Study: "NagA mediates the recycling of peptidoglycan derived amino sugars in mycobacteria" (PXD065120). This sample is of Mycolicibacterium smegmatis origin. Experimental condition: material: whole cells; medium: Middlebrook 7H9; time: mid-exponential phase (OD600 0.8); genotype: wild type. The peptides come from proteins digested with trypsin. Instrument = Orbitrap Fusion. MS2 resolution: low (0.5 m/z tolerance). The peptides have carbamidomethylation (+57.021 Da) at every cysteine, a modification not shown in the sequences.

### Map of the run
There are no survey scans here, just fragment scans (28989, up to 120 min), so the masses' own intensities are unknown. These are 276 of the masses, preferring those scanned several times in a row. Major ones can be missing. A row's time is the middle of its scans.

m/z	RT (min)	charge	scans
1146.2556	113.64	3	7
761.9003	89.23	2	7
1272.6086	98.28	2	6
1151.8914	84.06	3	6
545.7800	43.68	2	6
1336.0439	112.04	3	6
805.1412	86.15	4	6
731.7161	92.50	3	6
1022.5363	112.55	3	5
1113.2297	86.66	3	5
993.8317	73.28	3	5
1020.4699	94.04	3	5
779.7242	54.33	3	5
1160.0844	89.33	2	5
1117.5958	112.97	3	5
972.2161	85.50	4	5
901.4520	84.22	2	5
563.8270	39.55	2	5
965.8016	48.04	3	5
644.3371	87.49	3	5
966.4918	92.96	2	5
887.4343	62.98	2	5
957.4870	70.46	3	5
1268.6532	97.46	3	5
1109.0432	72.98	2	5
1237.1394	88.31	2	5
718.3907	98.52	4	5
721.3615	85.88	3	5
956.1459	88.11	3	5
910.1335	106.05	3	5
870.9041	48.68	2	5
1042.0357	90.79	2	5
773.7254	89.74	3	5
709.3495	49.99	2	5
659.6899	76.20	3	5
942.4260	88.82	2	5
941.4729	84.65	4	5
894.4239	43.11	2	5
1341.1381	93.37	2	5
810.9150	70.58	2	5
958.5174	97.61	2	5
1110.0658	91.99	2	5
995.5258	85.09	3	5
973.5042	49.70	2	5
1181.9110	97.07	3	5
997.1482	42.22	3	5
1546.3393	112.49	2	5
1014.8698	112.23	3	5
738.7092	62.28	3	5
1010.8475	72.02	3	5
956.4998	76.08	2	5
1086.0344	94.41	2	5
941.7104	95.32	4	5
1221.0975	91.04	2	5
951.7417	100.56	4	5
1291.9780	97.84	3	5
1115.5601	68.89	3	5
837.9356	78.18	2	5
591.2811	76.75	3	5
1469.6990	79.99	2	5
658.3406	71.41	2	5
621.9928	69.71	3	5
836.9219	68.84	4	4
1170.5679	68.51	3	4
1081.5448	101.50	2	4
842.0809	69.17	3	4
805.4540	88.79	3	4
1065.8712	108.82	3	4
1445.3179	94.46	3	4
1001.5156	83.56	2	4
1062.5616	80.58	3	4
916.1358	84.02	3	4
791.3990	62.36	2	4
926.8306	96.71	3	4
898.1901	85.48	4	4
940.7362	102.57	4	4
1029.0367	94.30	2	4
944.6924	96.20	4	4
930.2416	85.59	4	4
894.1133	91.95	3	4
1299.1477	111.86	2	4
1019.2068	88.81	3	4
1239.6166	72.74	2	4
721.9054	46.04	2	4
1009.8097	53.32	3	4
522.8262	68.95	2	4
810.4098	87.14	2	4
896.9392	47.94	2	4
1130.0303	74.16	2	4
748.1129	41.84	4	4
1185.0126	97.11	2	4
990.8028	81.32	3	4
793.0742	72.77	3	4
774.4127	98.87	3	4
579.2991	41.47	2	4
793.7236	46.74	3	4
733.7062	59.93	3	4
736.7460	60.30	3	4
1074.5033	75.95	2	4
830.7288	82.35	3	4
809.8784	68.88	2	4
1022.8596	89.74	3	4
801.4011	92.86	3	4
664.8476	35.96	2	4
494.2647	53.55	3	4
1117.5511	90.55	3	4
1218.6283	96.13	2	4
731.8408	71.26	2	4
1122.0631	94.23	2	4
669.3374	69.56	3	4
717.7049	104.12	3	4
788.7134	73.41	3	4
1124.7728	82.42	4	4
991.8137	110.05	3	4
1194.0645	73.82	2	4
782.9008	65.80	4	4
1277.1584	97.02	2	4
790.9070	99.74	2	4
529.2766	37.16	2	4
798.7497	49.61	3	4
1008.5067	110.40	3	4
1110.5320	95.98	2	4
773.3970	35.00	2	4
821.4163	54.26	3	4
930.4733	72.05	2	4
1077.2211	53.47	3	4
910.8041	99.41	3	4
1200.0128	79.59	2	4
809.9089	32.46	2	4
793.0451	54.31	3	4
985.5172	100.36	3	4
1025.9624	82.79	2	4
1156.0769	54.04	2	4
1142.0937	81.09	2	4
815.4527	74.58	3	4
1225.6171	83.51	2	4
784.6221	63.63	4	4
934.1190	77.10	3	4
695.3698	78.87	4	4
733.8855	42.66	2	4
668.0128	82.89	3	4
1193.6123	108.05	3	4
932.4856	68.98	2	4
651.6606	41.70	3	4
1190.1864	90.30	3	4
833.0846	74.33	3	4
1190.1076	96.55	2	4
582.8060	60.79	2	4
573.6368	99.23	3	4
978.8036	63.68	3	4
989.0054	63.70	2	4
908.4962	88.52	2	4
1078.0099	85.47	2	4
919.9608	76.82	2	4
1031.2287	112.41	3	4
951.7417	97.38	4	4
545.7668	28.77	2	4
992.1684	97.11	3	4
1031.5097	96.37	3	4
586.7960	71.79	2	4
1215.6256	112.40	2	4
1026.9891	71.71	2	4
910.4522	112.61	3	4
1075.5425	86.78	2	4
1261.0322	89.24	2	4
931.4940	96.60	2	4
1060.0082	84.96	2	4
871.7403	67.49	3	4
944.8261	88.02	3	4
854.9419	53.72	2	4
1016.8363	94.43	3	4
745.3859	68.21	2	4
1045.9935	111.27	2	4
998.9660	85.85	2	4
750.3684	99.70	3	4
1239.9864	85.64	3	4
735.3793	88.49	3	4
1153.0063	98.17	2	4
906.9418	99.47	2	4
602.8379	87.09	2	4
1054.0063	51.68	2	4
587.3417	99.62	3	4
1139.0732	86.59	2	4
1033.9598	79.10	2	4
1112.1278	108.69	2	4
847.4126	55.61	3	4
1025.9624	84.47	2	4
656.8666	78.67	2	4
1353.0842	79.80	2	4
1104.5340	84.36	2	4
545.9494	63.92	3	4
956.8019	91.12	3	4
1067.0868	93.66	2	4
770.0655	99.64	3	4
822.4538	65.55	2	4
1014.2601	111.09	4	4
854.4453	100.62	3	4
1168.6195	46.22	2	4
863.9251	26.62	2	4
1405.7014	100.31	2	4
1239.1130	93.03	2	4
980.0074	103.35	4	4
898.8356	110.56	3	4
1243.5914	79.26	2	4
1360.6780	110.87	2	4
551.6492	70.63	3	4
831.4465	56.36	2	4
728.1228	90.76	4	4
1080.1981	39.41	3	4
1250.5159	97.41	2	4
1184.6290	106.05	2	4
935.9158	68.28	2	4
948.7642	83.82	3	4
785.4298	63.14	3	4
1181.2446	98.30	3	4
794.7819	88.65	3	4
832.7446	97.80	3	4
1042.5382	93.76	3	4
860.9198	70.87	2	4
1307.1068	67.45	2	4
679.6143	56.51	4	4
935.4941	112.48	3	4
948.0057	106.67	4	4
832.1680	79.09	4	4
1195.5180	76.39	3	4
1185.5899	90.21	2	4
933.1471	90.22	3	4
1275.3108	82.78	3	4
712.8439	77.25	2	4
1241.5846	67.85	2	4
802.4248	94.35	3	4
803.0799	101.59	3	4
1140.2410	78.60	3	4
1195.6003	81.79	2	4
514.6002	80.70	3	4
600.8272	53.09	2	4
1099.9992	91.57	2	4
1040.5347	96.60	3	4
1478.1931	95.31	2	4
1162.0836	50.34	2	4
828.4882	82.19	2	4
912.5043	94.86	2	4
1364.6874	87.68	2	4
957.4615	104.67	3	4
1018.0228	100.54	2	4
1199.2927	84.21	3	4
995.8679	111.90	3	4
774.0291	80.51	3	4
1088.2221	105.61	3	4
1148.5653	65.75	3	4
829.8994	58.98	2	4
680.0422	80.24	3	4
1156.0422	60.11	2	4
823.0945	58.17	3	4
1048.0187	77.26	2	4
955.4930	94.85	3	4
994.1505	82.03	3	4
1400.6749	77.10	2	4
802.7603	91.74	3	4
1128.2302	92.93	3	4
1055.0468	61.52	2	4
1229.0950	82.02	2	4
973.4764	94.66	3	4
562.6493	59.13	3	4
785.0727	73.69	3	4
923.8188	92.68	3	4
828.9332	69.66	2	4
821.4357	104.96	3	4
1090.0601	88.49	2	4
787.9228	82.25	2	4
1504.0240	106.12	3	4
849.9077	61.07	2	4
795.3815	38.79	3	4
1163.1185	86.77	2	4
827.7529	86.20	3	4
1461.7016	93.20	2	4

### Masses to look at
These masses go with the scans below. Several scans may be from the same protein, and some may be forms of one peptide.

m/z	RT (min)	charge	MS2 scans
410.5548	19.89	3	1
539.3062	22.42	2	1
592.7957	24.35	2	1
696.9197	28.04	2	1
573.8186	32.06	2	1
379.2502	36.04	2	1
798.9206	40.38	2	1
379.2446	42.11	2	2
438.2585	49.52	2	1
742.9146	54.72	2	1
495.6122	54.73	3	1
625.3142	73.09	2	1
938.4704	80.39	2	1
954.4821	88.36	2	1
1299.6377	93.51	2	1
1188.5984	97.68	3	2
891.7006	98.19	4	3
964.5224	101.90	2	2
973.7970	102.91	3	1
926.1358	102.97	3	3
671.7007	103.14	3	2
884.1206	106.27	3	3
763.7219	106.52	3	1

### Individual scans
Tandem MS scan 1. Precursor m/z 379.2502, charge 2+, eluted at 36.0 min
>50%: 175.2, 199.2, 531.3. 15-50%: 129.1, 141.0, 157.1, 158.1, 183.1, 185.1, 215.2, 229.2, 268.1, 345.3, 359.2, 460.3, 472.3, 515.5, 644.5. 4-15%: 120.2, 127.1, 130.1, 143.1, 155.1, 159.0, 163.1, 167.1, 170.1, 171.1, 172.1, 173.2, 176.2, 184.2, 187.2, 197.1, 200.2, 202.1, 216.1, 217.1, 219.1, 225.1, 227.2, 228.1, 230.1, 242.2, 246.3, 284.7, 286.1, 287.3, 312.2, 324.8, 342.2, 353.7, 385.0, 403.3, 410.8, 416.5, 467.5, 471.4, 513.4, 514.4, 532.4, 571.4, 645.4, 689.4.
Peak labels: 175.2 y1, 246.3 y2, 359.2 y3, 460.3 y4, 531.3 y5, 644.5 y6, 227.2 b2, 157.1 y1-H2O, 158.1 y1-NH3, 229.2 y2-NH3, 199.2 a2, 532.4 y5+i, 645.4 y6+i
Potential peptides:
  LIATLAR | 95%
From: Polyketide synthase PKS13 (pks13, I7FMV0)

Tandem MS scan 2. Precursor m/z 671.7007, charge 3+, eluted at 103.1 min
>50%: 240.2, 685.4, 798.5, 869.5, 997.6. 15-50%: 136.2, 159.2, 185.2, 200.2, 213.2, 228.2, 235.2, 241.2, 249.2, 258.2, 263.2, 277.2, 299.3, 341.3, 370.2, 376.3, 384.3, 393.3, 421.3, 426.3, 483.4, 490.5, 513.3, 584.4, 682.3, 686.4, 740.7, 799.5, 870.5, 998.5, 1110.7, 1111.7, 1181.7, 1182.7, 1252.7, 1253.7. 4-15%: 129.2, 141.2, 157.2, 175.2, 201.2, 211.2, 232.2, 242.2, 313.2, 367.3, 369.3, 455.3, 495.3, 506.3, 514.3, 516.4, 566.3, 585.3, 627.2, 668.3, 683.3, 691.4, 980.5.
Peak labels: 175.2 y1, 232.2 y2, 369.3 y3, 185.2 y3(2+), 426.3 y4, 513.3 y5, 584.4 y6, 685.4 y7, 798.5 y8, 869.5 y9, 997.6 y10, 1110.7 y11, 1181.7 y12, 1252.7 y13, 627.2 y13(2+), 740.7 y15(2+), 159.2 b2, 258.2 b3, 421.3 b4, 157.2 y1-H2O, 495.3 y5-H2O, 566.3 y6-H2O, 668.3 y7-NH3, 980.5 y10-NH3, 490.5 y10-H2O(2+), 141.2 b2-H2O, 240.2 b3-H2O, 516.4 b5-H2O, 393.3 a4, 506.3 a5, 136.2 immonium Y, 514.3 y5+i, 585.3 y6+i, 686.4 y7+i, 799.5 y8+i, 870.5 y9+i, 998.5 y10+i, 1111.7 y11+i, 1182.7 y12+i, 1253.7 y13+i
Potential peptides:
  GTVYIVQAALQALTASGHGR | 99%
From: 3-oxoacyl-[acyl-carrier-protein] reductase (MSMEG_0269, A0QP46)

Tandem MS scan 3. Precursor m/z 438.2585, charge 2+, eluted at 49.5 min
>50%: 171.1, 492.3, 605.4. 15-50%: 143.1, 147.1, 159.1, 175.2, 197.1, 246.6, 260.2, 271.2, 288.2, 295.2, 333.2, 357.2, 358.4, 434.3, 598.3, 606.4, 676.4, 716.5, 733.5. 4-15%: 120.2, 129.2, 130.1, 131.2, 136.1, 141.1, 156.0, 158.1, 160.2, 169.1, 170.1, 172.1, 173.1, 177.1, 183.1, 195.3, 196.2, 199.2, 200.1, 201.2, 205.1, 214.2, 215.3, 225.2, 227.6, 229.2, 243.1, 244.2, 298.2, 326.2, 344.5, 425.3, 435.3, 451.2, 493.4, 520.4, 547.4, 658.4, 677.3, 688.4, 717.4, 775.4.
Peak labels: 175.2 y1, 288.2 y2, 435.3 y3, 492.3 y4, 246.6 y4(2+), 605.4 y5, 733.5 y6, 143.1 b2, 271.2 b3, 243.1 a3, 120.2 immonium F, 493.4 y4+i, 606.4 y5+i
Potential peptides:
  AAQLGFLR | 99%
From: 3-oxoacyl-[acyl-carrier-protein] reductase (MSMEG_0269, A0QP46)

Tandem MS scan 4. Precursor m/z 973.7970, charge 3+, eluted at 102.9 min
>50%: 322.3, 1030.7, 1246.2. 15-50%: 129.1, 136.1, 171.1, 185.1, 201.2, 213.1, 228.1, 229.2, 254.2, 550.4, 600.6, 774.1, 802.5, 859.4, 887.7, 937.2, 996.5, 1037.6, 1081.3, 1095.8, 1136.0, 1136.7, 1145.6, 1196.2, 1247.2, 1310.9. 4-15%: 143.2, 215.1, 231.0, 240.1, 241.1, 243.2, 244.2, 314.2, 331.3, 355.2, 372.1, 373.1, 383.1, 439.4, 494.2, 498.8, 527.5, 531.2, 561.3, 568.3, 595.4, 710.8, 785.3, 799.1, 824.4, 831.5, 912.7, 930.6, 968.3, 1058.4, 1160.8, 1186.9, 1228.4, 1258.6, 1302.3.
Peak labels: 322.3 y2, 550.4 y4, 802.5 y6, 859.4 y7, 996.5 y8, 498.8 y8(2+), 1258.6 y10, 568.3 y14(3+), 930.6 y16(2+), 1160.8 y20(2+), 129.1 b2(2+), 372.1 b3, 710.8 b13(2+), 831.5 b15(2+), 355.2 b3-NH3, 229.2 a2, 136.1 immonium Y
Potential peptides:
  KQDEVESMISAMAQLYVHGHDLDFR | 99%
From: Polyketide synthase PKS13 (pks13, I7FMV0)

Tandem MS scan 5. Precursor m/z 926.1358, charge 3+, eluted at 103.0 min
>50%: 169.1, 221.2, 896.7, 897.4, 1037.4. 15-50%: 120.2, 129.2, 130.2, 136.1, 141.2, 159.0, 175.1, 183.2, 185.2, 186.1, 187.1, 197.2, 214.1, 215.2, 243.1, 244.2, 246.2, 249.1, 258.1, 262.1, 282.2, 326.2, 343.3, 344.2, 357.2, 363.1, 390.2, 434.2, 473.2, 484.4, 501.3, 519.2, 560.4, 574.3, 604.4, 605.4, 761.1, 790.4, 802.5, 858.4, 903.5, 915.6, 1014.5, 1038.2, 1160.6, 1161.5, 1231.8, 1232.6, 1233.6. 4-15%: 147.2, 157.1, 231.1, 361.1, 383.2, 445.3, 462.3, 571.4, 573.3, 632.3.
Peak labels: 147.2 y1, 246.2 y2, 560.4 y5, 790.4 y7, 903.5 y8, 1160.6 y10, 896.7 y15(2+), 1037.4 y18(2+), 249.1 b2, 363.1 b3, 462.3 b4, 129.2 y1-H2O, 357.2 y3-NH3, 1014.5 y9-NH3, 231.1 b2-H2O, 445.3 b4-NH3, 573.3 b5-H2O, 574.3 b5-NH3, 221.2 a2, 120.2 immonium F, 136.1 immonium Y, 1161.5 y10+i
Potential peptides:
  TFNVEIPAIPYEELEKLDDEGQVK | 90%
From: Polyketide synthase PKS13 (pks13, I7FMV0)

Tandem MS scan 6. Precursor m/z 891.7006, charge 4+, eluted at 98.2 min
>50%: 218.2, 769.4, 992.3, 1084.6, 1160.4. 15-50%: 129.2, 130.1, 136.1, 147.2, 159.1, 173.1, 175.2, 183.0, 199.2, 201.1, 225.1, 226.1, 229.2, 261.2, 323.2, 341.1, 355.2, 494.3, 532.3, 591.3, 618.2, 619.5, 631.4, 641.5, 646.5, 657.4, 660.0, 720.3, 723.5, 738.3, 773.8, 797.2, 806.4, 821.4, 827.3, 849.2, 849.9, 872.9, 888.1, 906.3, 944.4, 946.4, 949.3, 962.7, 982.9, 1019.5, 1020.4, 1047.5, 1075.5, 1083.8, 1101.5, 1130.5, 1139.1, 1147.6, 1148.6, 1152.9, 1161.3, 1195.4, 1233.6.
Peak labels: 147.2 y1, 218.2 y2, 494.3 y4, 591.3 y5, 720.3 y6, 1019.5 y9, 1147.6 y10, 946.4 y17(2+), 226.1 b2, 341.1 b3, 1233.6 b12, 738.3 b14(2+), 906.3 b17(2+), 962.7 b18(2+), 1083.8 b21(2+), 1152.9 b22(2+), 806.4 b23(3+), 849.2 b24(3+), 872.9 b25(3+), 129.2 y1-H2O, 323.2 b3-H2O, 1101.5 b11-NH3, 136.1 immonium Y, 159.1 immonium W, 1148.6 y10+i
Potential peptides:
  KPDGGWGSFVSDLEVVHIGGEHIQAIDEPYIAK | 99%
From: Polyketide synthase PKS13 (pks13, I7FMV0)

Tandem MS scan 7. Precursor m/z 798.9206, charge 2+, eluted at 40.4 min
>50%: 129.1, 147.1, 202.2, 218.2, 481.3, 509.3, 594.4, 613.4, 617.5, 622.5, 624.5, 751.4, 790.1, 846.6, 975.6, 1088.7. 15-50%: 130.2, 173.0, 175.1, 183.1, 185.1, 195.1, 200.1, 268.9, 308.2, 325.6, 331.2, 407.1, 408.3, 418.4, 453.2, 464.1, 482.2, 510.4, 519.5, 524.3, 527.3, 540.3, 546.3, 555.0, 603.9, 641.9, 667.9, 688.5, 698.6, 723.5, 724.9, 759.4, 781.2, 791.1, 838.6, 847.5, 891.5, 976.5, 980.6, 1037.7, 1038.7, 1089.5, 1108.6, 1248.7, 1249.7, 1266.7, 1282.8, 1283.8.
Peak labels: 147.1 y1, 218.2 y2, 331.2 y3, 418.4 y4, 617.5 y7, 688.5 y8, 759.4 y9, 846.6 y10, 975.6 y11, 1088.7 y12, 613.4 y13(2+), 1282.8 y14, 641.9 y14(2+), 698.6 y15(2+), 202.2 b2, 509.3 b5, 622.5 b6, 751.4 b7, 838.6 b8, 980.6 b10, 1037.7 b11, 519.5 b11(2+), 1108.6 b12, 555.0 b12(2+), 1266.7 b14, 129.1 y1-H2O, 200.1 y2-H2O, 185.1 b2-NH3, 891.5 b9-H2O, 1248.7 b14-H2O, 481.3 a5, 594.4 a6, 723.5 a7, 790.1 parent-H2O(2+), 847.5 y10+i, 976.5 y11+i, 1038.7 b11+i, 1089.5 y12+i, 1283.8 y14+i
Potential peptides:
  SNLGHLESAAGAASLAK | 99%
From: Polyketide synthase PKS13 (pks13, I7FMV0)

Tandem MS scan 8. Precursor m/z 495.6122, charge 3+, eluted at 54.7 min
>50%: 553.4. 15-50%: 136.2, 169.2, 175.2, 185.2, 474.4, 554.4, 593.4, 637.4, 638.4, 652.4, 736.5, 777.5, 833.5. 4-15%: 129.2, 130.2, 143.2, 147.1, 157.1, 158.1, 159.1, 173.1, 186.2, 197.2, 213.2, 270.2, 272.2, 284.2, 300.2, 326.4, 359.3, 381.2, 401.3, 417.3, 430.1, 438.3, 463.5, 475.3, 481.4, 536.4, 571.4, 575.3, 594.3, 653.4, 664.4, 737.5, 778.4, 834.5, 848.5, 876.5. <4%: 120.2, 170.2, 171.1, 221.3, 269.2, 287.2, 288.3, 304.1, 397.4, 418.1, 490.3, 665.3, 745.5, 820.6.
Peak labels: 175.2 y1, 304.1 y2, 417.3 y3, 474.4 y4, 637.4 y5, 736.5 y6, 833.5 y7, 270.2 b2, 438.3 b4, 553.4 b5, 652.4 b6, 848.5 b8, 157.1 y1-H2O, 287.2 y2-NH3, 536.4 b5-NH3, 129.2 a1, 136.2 immonium Y, 475.3 y4+i, 554.4 b5+i, 638.4 y5+i, 653.4 b6+i, 737.5 y6+i, 834.5 y7+i
Potential peptides:
  RLPADVPVYGLER | 99%
From: Polyketide synthase PKS13 (pks13, I7FMV0)

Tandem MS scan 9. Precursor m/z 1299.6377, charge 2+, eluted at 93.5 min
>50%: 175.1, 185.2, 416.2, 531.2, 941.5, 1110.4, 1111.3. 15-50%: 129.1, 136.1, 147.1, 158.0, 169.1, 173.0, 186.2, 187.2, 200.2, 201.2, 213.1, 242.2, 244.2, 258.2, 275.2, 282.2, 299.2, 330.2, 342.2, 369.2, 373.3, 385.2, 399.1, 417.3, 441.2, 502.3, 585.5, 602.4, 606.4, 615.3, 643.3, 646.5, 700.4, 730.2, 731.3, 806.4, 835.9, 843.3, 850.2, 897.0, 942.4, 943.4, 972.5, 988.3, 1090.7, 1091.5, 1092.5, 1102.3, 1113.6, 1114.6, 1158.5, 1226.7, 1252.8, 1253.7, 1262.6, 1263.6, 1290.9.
Peak labels: 175.1 y1, 416.2 y4, 531.2 y5, 602.4 y6, 731.3 y7, 941.5 y9, 1113.6 y11, 1226.7 y12, 897.0 y18(2+), 330.2 b3, 606.4 b5, 806.4 b7, 943.4 b8, 1158.5 b11, 158.0 y1-NH3, 972.5 a9, 1290.9 parent-H2O(2+), 136.1 immonium Y, 417.3 y4+i, 942.4 y9+i, 1114.6 y11+i
Potential peptides:
  DVDYIEAHGTGTILGDPIEADALGR | 99%
From: Polyketide synthase PKS13 (pks13, I7FMV0)

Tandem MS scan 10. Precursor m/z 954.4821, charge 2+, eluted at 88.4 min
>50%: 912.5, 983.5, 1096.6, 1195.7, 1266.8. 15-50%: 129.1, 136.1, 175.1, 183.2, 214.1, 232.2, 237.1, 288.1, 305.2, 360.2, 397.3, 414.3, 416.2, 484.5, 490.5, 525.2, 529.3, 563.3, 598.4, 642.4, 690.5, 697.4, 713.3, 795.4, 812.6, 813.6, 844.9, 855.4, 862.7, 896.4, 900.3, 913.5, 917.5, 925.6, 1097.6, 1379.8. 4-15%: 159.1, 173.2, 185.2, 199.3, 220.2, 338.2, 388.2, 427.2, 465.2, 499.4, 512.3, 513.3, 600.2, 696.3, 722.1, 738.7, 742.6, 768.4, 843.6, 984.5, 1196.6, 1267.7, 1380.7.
Peak labels: 175.1 y1, 232.2 y2, 598.4 y5, 697.4 y6, 768.4 y7, 855.4 y8, 912.5 y9, 983.5 y10, 1096.6 y11, 1195.7 y12, 1266.8 y13, 1379.8 y14, 690.5 y14(2+), 173.2 b2, 288.1 b3, 416.2 b4, 529.3 b5, 642.4 b6, 713.3 b7, 812.6 b8, 925.6 b9, 214.1 y2-H2O, 512.3 b5-NH3, 696.3 b7-NH3, 795.4 b8-NH3, 388.2 a4, 913.5 y9+i, 984.5 y10+i, 1097.6 y11+i, 1196.6 y12+i, 1267.7 y13+i, 1380.7 y14+i
Potential peptides:
  DGDQILAVIAGSAVNHDGR | 99%
From: Polyketide synthase PKS13 (pks13, I7FMV0)

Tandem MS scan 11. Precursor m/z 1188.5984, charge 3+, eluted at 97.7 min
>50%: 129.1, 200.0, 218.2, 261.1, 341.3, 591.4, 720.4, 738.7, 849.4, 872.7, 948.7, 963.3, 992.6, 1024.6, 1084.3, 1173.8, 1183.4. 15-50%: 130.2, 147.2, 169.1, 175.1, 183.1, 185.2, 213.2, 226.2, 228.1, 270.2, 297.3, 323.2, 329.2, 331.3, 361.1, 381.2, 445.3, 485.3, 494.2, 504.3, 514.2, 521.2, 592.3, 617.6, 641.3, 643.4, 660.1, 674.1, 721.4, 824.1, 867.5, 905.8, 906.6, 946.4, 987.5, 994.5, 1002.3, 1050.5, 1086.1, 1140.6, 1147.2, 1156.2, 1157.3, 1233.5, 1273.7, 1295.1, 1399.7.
Same neutral mass as scan 6, in a different charge state and at about the same time. The peaks in common include scan 6's b12, b21(2+), y1, y2, y4, y5, y6 and y17(2+).
Peak labels: 147.2 y1, 218.2 y2, 331.3 y3, 494.2 y4, 591.4 y5, 720.4 y6, 946.4 y17(2+), 226.2 b2, 341.3 b3, 228.1 b5(2+), 641.3 b6, 1233.5 b12, 1084.3 b21(2+), 129.1 y1-H2O, 323.2 b3-H2O, 592.3 y5+i
Potential peptides:
  KPDGGWGSFVSDLEVVHIGGEHIQAIDEPYIAK | 99%
From: Polyketide synthase PKS13 (pks13, I7FMV0)

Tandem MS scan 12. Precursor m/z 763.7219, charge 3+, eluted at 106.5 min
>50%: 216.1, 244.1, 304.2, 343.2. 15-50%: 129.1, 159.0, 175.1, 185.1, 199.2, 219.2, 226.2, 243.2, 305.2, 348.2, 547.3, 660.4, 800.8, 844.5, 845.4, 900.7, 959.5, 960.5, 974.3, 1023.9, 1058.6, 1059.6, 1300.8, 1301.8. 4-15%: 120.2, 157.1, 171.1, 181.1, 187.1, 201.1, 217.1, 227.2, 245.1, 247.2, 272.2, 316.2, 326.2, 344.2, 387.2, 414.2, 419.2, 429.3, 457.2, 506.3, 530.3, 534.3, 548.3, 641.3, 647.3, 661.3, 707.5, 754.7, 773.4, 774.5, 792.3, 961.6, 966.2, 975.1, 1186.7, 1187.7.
Peak labels: 175.1 y1, 304.2 y2, 419.2 y3, 547.3 y4, 660.4 y5, 773.4 y6, 844.5 y7, 959.5 y8, 1186.7 y10, 1300.8 y11, 707.5 y12(2+), 800.8 y13(2+), 534.3 y13(3+), 900.7 y15(2+), 974.3 y16(2+), 1023.9 y17(2+), 244.1 b2, 343.2 b3, 157.1 y1-H2O, 530.3 y4-NH3, 226.2 b2-H2O, 326.2 b3-NH3, 216.1 a2, 120.2 immonium F, 159.0 immonium W, 548.3 y4+i, 661.3 y5+i, 845.4 y7+i, 960.5 y8+i, 1187.7 y10+i, 1301.8 y11+i
Potential peptides:
  NEVFAEWINKVDALIQDER | 99%
From: Polyketide synthase PKS13 (pks13, I7FMV0)

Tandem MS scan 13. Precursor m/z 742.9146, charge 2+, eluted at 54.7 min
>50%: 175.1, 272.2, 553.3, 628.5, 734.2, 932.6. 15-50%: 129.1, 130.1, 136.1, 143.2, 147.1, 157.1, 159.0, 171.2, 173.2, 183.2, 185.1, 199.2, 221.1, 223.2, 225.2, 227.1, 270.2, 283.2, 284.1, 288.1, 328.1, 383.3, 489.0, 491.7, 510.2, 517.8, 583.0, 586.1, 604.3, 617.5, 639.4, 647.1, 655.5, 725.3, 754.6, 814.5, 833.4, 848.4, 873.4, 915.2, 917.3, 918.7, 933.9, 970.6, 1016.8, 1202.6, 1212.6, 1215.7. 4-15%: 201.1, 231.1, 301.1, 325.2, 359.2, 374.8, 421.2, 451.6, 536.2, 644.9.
Same neutral mass as scan 8, in a different charge state and at about the same time. Shared peaks include that scan's b2, b5, b8, y1 and y7.
Peak labels: 175.1 y1, 833.4 y7, 932.6 y8, 1215.7 y11, 270.2 b2, 553.3 b5, 848.4 b8, 157.1 y1-H2O, 421.2 b4-NH3, 536.2 b5-NH3, 129.1 a1, 734.2 parent-H2O(2+), 136.1 immonium Y
Potential peptides:
  RLPADVPVYGLER | 99%
From: Polyketide synthase PKS13 (pks13, I7FMV0)

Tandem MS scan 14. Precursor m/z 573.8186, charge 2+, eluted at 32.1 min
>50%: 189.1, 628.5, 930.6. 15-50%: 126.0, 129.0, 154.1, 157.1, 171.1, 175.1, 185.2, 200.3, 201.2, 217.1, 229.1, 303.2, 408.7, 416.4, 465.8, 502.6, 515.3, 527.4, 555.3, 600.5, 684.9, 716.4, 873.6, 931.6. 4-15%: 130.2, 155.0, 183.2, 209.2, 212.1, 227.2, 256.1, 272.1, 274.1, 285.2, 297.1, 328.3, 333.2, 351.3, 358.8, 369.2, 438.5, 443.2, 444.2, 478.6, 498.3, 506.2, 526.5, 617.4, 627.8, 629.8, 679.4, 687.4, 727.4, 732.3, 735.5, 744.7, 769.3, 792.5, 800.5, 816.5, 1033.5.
Peak labels: 175.1 y1, 303.2 y2, 416.4 y3, 515.3 y4, 628.5 y5, 816.5 y7, 873.6 y8, 930.6 y9, 465.8 y9(2+), 217.1 b2, 274.1 b3, 285.2 y2-H2O, 256.1 b3-H2O, 189.1 a2, 931.6 y9+i
Potential peptides:
  SEGGGMLVLKR | 99%
From: Polyketide synthase PKS13 (pks13, I7FMV0)

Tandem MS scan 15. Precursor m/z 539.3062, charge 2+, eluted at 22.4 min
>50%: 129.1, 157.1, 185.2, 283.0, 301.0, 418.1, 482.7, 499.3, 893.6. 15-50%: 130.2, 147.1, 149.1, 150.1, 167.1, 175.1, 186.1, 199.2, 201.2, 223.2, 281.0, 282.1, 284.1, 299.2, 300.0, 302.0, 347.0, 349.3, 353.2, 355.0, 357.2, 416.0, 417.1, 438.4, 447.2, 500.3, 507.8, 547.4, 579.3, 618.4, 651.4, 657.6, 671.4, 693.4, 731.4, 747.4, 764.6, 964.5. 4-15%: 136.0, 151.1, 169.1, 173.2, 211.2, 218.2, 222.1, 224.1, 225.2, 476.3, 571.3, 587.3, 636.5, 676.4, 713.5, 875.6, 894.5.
Peak labels: 147.1 y1, 218.2 y2, 499.3 y5, 636.5 y6, 693.4 y7, 764.6 y8, 893.6 y9, 964.5 y10, 482.7 y10(2+), 185.2 b2, 579.3 b6, 129.1 y1-H2O, 201.2 y2-NH3, 167.1 b2-H2O, 157.1 a2, 357.2 a4, 676.4 b7 or y7-NH3, 500.3 y5+i, 894.5 y9+i
Potential peptides:
  LAEAGHPLAAK | 99%
From: Polyketide synthase PKS13 (pks13, I7FMV0)

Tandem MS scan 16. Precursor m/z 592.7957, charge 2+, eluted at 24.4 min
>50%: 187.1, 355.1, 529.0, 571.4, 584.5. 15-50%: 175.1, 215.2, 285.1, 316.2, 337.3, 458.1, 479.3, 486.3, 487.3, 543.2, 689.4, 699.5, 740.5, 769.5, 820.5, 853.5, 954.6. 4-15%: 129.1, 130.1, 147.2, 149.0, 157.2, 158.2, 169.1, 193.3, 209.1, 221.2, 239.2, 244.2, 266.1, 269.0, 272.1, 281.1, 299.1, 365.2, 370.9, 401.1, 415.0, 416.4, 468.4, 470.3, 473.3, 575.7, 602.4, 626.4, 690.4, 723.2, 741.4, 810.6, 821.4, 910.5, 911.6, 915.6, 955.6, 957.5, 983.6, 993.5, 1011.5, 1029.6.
Peak labels: 175.1 y1, 473.3 y4, 602.4 y5, 689.4 y6, 820.5 y7, 957.5 y8, 479.3 y8(2+), 543.2 y10(2+), 365.2 b4, 158.2 y1-NH3, 272.1 y2-NH3, 1011.5 y9-NH3, 993.5 b10-NH3, 129.1 a2, 337.3 a4, 690.4 y6+i, 821.4 y7+i
Potential peptides:
  VGAHMSEALNR | 99%
From: Polyketide synthase PKS13 (pks13, I7FMV0)

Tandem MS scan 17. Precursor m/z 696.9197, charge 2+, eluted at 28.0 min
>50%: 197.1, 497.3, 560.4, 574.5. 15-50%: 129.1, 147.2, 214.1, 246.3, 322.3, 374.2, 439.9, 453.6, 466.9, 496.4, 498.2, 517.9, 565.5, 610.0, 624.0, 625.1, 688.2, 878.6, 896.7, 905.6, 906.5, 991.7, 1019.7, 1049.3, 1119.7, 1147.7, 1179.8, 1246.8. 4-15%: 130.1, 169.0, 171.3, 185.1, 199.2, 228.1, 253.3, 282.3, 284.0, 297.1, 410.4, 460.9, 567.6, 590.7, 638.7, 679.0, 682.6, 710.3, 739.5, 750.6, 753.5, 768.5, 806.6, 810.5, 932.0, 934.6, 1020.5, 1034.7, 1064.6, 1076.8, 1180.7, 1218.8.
Peak labels: 147.2 y1, 246.3 y2, 374.2 y4, 768.5 y8, 896.7 y9, 1179.8 y12, 214.1 b2, 497.3 b5, 1019.7 b10, 1147.7 b12, 574.5 b12(2+), 1246.8 b13, 624.0 b13(2+), 129.1 y1-H2O, 750.6 y8-H2O, 197.1 b2-NH3, 991.7 a10, 1119.7 a12, 1218.8 a13, 878.6 a9 or y9-H2O, 688.2 parent-H2O(2+), 498.2 b5+i, 1020.5 b10+i, 1180.7 y12+i
Potential peptides:
  GRPADKPALLGAVK | 99%
From: Polyketide synthase PKS13 (pks13, I7FMV0)

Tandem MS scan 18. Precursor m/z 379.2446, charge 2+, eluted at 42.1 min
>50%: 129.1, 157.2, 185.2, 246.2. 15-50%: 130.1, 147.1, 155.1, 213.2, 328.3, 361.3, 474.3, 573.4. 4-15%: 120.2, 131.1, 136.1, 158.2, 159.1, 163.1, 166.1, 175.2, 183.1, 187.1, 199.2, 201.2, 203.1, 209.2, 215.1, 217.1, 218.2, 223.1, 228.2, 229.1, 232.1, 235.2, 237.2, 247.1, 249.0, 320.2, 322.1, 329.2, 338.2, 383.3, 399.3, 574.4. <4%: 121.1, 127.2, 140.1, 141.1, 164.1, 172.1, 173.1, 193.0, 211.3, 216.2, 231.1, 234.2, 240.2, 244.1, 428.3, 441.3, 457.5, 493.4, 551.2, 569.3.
Peak labels: 147.1 y1, 246.2 y2, 361.3 y3, 474.3 y4, 573.4 y5, 185.2 b2, 129.1 y1-H2O, 228.2 y2-H2O, 157.2 a2, 574.4 y5+i
Potential peptides:
  ALVLDVK | 99%
From: Pyrimidine-nucleoside phosphorylase (MSMEG_1675, A0QT13)

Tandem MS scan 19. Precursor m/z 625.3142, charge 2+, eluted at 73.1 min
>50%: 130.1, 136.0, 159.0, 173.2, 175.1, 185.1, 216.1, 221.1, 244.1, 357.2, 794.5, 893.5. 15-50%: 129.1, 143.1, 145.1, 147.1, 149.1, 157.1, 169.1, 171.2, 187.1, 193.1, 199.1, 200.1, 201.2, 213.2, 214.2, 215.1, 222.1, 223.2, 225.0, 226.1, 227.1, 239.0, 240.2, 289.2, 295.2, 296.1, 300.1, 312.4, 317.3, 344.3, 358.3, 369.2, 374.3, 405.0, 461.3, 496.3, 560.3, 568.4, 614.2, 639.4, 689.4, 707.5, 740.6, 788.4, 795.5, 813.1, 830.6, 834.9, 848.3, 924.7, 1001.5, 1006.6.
Peak labels: 147.1 y1, 374.3 y3, 560.3 y4, 689.4 y5, 1006.6 y8, 568.4 y9(2+), 244.1 b2, 129.1 y1-H2O, 226.1 b2-H2O, 216.1 a2, 159.0 immonium W
Potential peptides:
  NEVFAEWINK | 90%
From: Polyketide synthase PKS13 (pks13, I7FMV0)

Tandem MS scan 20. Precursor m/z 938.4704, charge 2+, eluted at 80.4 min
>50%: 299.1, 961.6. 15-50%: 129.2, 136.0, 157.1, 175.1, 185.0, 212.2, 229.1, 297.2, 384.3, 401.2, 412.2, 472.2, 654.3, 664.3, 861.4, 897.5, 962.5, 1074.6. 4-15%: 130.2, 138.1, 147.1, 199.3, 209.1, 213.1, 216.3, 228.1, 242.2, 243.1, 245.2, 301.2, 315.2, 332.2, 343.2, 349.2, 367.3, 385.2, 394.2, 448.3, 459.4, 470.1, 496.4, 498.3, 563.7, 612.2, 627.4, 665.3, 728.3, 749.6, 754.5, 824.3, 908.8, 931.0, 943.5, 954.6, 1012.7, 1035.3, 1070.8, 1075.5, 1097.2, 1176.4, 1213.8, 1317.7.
Peak labels: 147.1 y1, 448.3 y4, 664.3 y6, 961.6 y9, 1074.6 y10, 1317.7 y12, 185.0 b2, 242.2 b3, 299.1 b4, 412.2 b5, 1012.7 b10, 129.2 y1-H2O, 301.2 y3-H2O, 943.5 y9-H2O, 394.2 b5-H2O, 897.5 b9-H2O, 157.1 a2, 384.3 a5, 665.3 y6+i, 962.5 y9+i, 1075.5 y10+i
Potential peptides:
  SPGGIFNELPTVSEETAK | 99%
From: Polyketide synthase PKS13 (pks13, I7FMV0)

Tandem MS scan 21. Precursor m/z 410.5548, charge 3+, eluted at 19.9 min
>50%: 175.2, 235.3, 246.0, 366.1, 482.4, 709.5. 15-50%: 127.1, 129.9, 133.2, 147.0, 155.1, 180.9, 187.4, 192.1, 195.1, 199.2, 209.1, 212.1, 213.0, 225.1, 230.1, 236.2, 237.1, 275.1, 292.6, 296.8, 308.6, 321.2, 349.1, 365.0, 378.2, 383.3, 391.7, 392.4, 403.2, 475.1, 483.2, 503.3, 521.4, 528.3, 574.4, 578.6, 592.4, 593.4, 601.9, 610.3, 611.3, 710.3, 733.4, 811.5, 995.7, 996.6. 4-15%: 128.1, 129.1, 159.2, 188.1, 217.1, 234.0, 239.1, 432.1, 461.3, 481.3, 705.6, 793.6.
Peak labels: 175.2 y1, 246.0 y2, 383.3 y3, 192.1 y3(2+), 482.4 y4, 610.3 y5, 709.5 y6, 995.7 y10, 365.0 y11(3+), 235.3 b2, 349.1 b4, 521.4 b6, 528.3 b11(2+), 217.1 b2-H2O, 321.2 a4, 710.3 y6+i
Potential peptides:
  HPGGATVQVHAR | 99%
From: Polyketide synthase PKS13 (pks13, I7FMV0)

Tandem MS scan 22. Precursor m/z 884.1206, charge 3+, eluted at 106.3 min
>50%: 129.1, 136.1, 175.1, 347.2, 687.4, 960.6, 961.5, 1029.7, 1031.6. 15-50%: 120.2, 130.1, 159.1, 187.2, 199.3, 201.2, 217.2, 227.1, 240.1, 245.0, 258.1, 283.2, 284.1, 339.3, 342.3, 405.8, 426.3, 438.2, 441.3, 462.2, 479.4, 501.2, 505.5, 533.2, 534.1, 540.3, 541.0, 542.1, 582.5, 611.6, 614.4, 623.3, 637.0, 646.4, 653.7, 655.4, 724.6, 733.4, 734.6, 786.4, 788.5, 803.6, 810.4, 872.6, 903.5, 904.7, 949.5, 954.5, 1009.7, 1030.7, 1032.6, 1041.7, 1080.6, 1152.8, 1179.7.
Peak labels: 175.1 y1, 347.2 y3, 462.2 y4, 533.2 y5, 646.4 y6, 733.4 y7, 903.5 y9, 960.6 y10, 1031.6 y11, 240.1 b3, 339.3 b4, 438.2 b5, 623.3 b7, 1009.7 b11, 1080.6 b12, 655.4 b15(2+), 810.4 b17(2+), 1152.8 b25(2+), 258.1 y2-H2O, 120.2 immonium F, 136.1 immonium Y, 1032.6 y11+i
Potential peptides:
  PAAVVGQSLGEAAASYFAGGLSLADATR | 99%
From: Polyketide synthase PKS13 (pks13, I7FMV0)

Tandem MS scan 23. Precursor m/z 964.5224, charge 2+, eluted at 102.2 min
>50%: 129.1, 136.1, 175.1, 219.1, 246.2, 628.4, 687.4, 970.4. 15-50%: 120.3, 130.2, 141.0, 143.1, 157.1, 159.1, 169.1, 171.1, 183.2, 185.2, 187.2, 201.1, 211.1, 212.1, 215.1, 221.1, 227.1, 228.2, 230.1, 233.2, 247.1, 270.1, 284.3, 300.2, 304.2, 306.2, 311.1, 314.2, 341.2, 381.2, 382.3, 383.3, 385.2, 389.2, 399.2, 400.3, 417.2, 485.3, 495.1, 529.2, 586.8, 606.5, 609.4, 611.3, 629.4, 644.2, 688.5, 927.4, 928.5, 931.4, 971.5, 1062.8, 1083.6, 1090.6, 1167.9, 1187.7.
Peak labels: 687.4 y6, 970.4 y9, 1083.6 y10, 304.2 b3, 417.2 b4, 129.1 y1-H2O, 399.2 b4-H2O, 219.1 a2, 389.2 a4, 688.5 y6+i, 971.5 y9+i
Potential peptides:
  FVGLIDTVLPGEPIDQSK | 90%
From: Polyketide synthase PKS13 (pks13, I7FMV0)

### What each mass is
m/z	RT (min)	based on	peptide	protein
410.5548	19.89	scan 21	HPGGATVQVHAR	pks13
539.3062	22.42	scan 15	LAEAGHPLAAK	pks13
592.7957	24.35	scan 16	VGAHMSEALNR	pks13
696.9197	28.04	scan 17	GRPADKPALLGAVK	pks13
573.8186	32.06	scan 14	SEGGGMLVLKR	pks13
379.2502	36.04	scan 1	LIATLAR	pks13
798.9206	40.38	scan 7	SNLGHLESAAGAASLAK	pks13
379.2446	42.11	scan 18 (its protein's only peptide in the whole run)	ALVLDVK	Pyrimidine-nucleoside phosphorylase (A0QT13) (rests on one peptide)
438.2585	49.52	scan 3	AAQLGFLR	3-oxoacyl-[acyl-carrier-protein] reductase (A0QP46)
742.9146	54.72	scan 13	RLPADVPVYGLER	pks13
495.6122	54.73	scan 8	RLPADVPVYGLER	pks13
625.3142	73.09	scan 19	NEVFAEWINK	pks13
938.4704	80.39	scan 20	SPGGIFNELPTVSEETAK	pks13
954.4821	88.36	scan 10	DGDQILAVIAGSAVNHDGR	pks13
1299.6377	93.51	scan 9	DVDYIEAHGTGTILGDPIEADALGR	pks13
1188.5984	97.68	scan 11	KPDGGWGSFVSDLEVVHIGGEHIQAIDEPYIAK	pks13
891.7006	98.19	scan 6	KPDGGWGSFVSDLEVVHIGGEHIQAIDEPYIAK	pks13
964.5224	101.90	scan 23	FVGLIDTVLPGEPIDQSK	pks13
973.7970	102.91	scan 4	KQDEVESMISAMAQLYVHGHDLDFR	pks13
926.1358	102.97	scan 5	TFNVEIPAIPYEELEKLDDEGQVK	pks13
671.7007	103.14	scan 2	GTVYIVQAALQALTASGHGR	3-oxoacyl-[acyl-carrier-protein] reductase (A0QP46)
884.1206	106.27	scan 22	PAAVVGQSLGEAAASYFAGGLSLADATR	pks13
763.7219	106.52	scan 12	NEVFAEWINKVDALIQDER	pks13

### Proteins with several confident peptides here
- Scans 1, 4, 5, 6, 7, 8, 9, 10, 11, 12, 13, 14, 15, 16, 17, 19, 20, 21, 22 and 23: 18 peptides of Polyketide synthase PKS13 (pks13, I7FMV0). These scans cover residues 357-367, 374-392, 421-445, 450-480, 749-767, 816-843, 1033-1064, 1170-1181, 1378-1388, 1503-1520, 1599-1611, 1663-1680, 1697-1720 and 1786-1829 of its 1841 residues.
- Scans 2 and 3: 2 peptides of 3-oxoacyl-[acyl-carrier-protein] reductase (MSMEG_0269, A0QP46). These scans cover residues 118-137 and 162-169 of its 259 residues.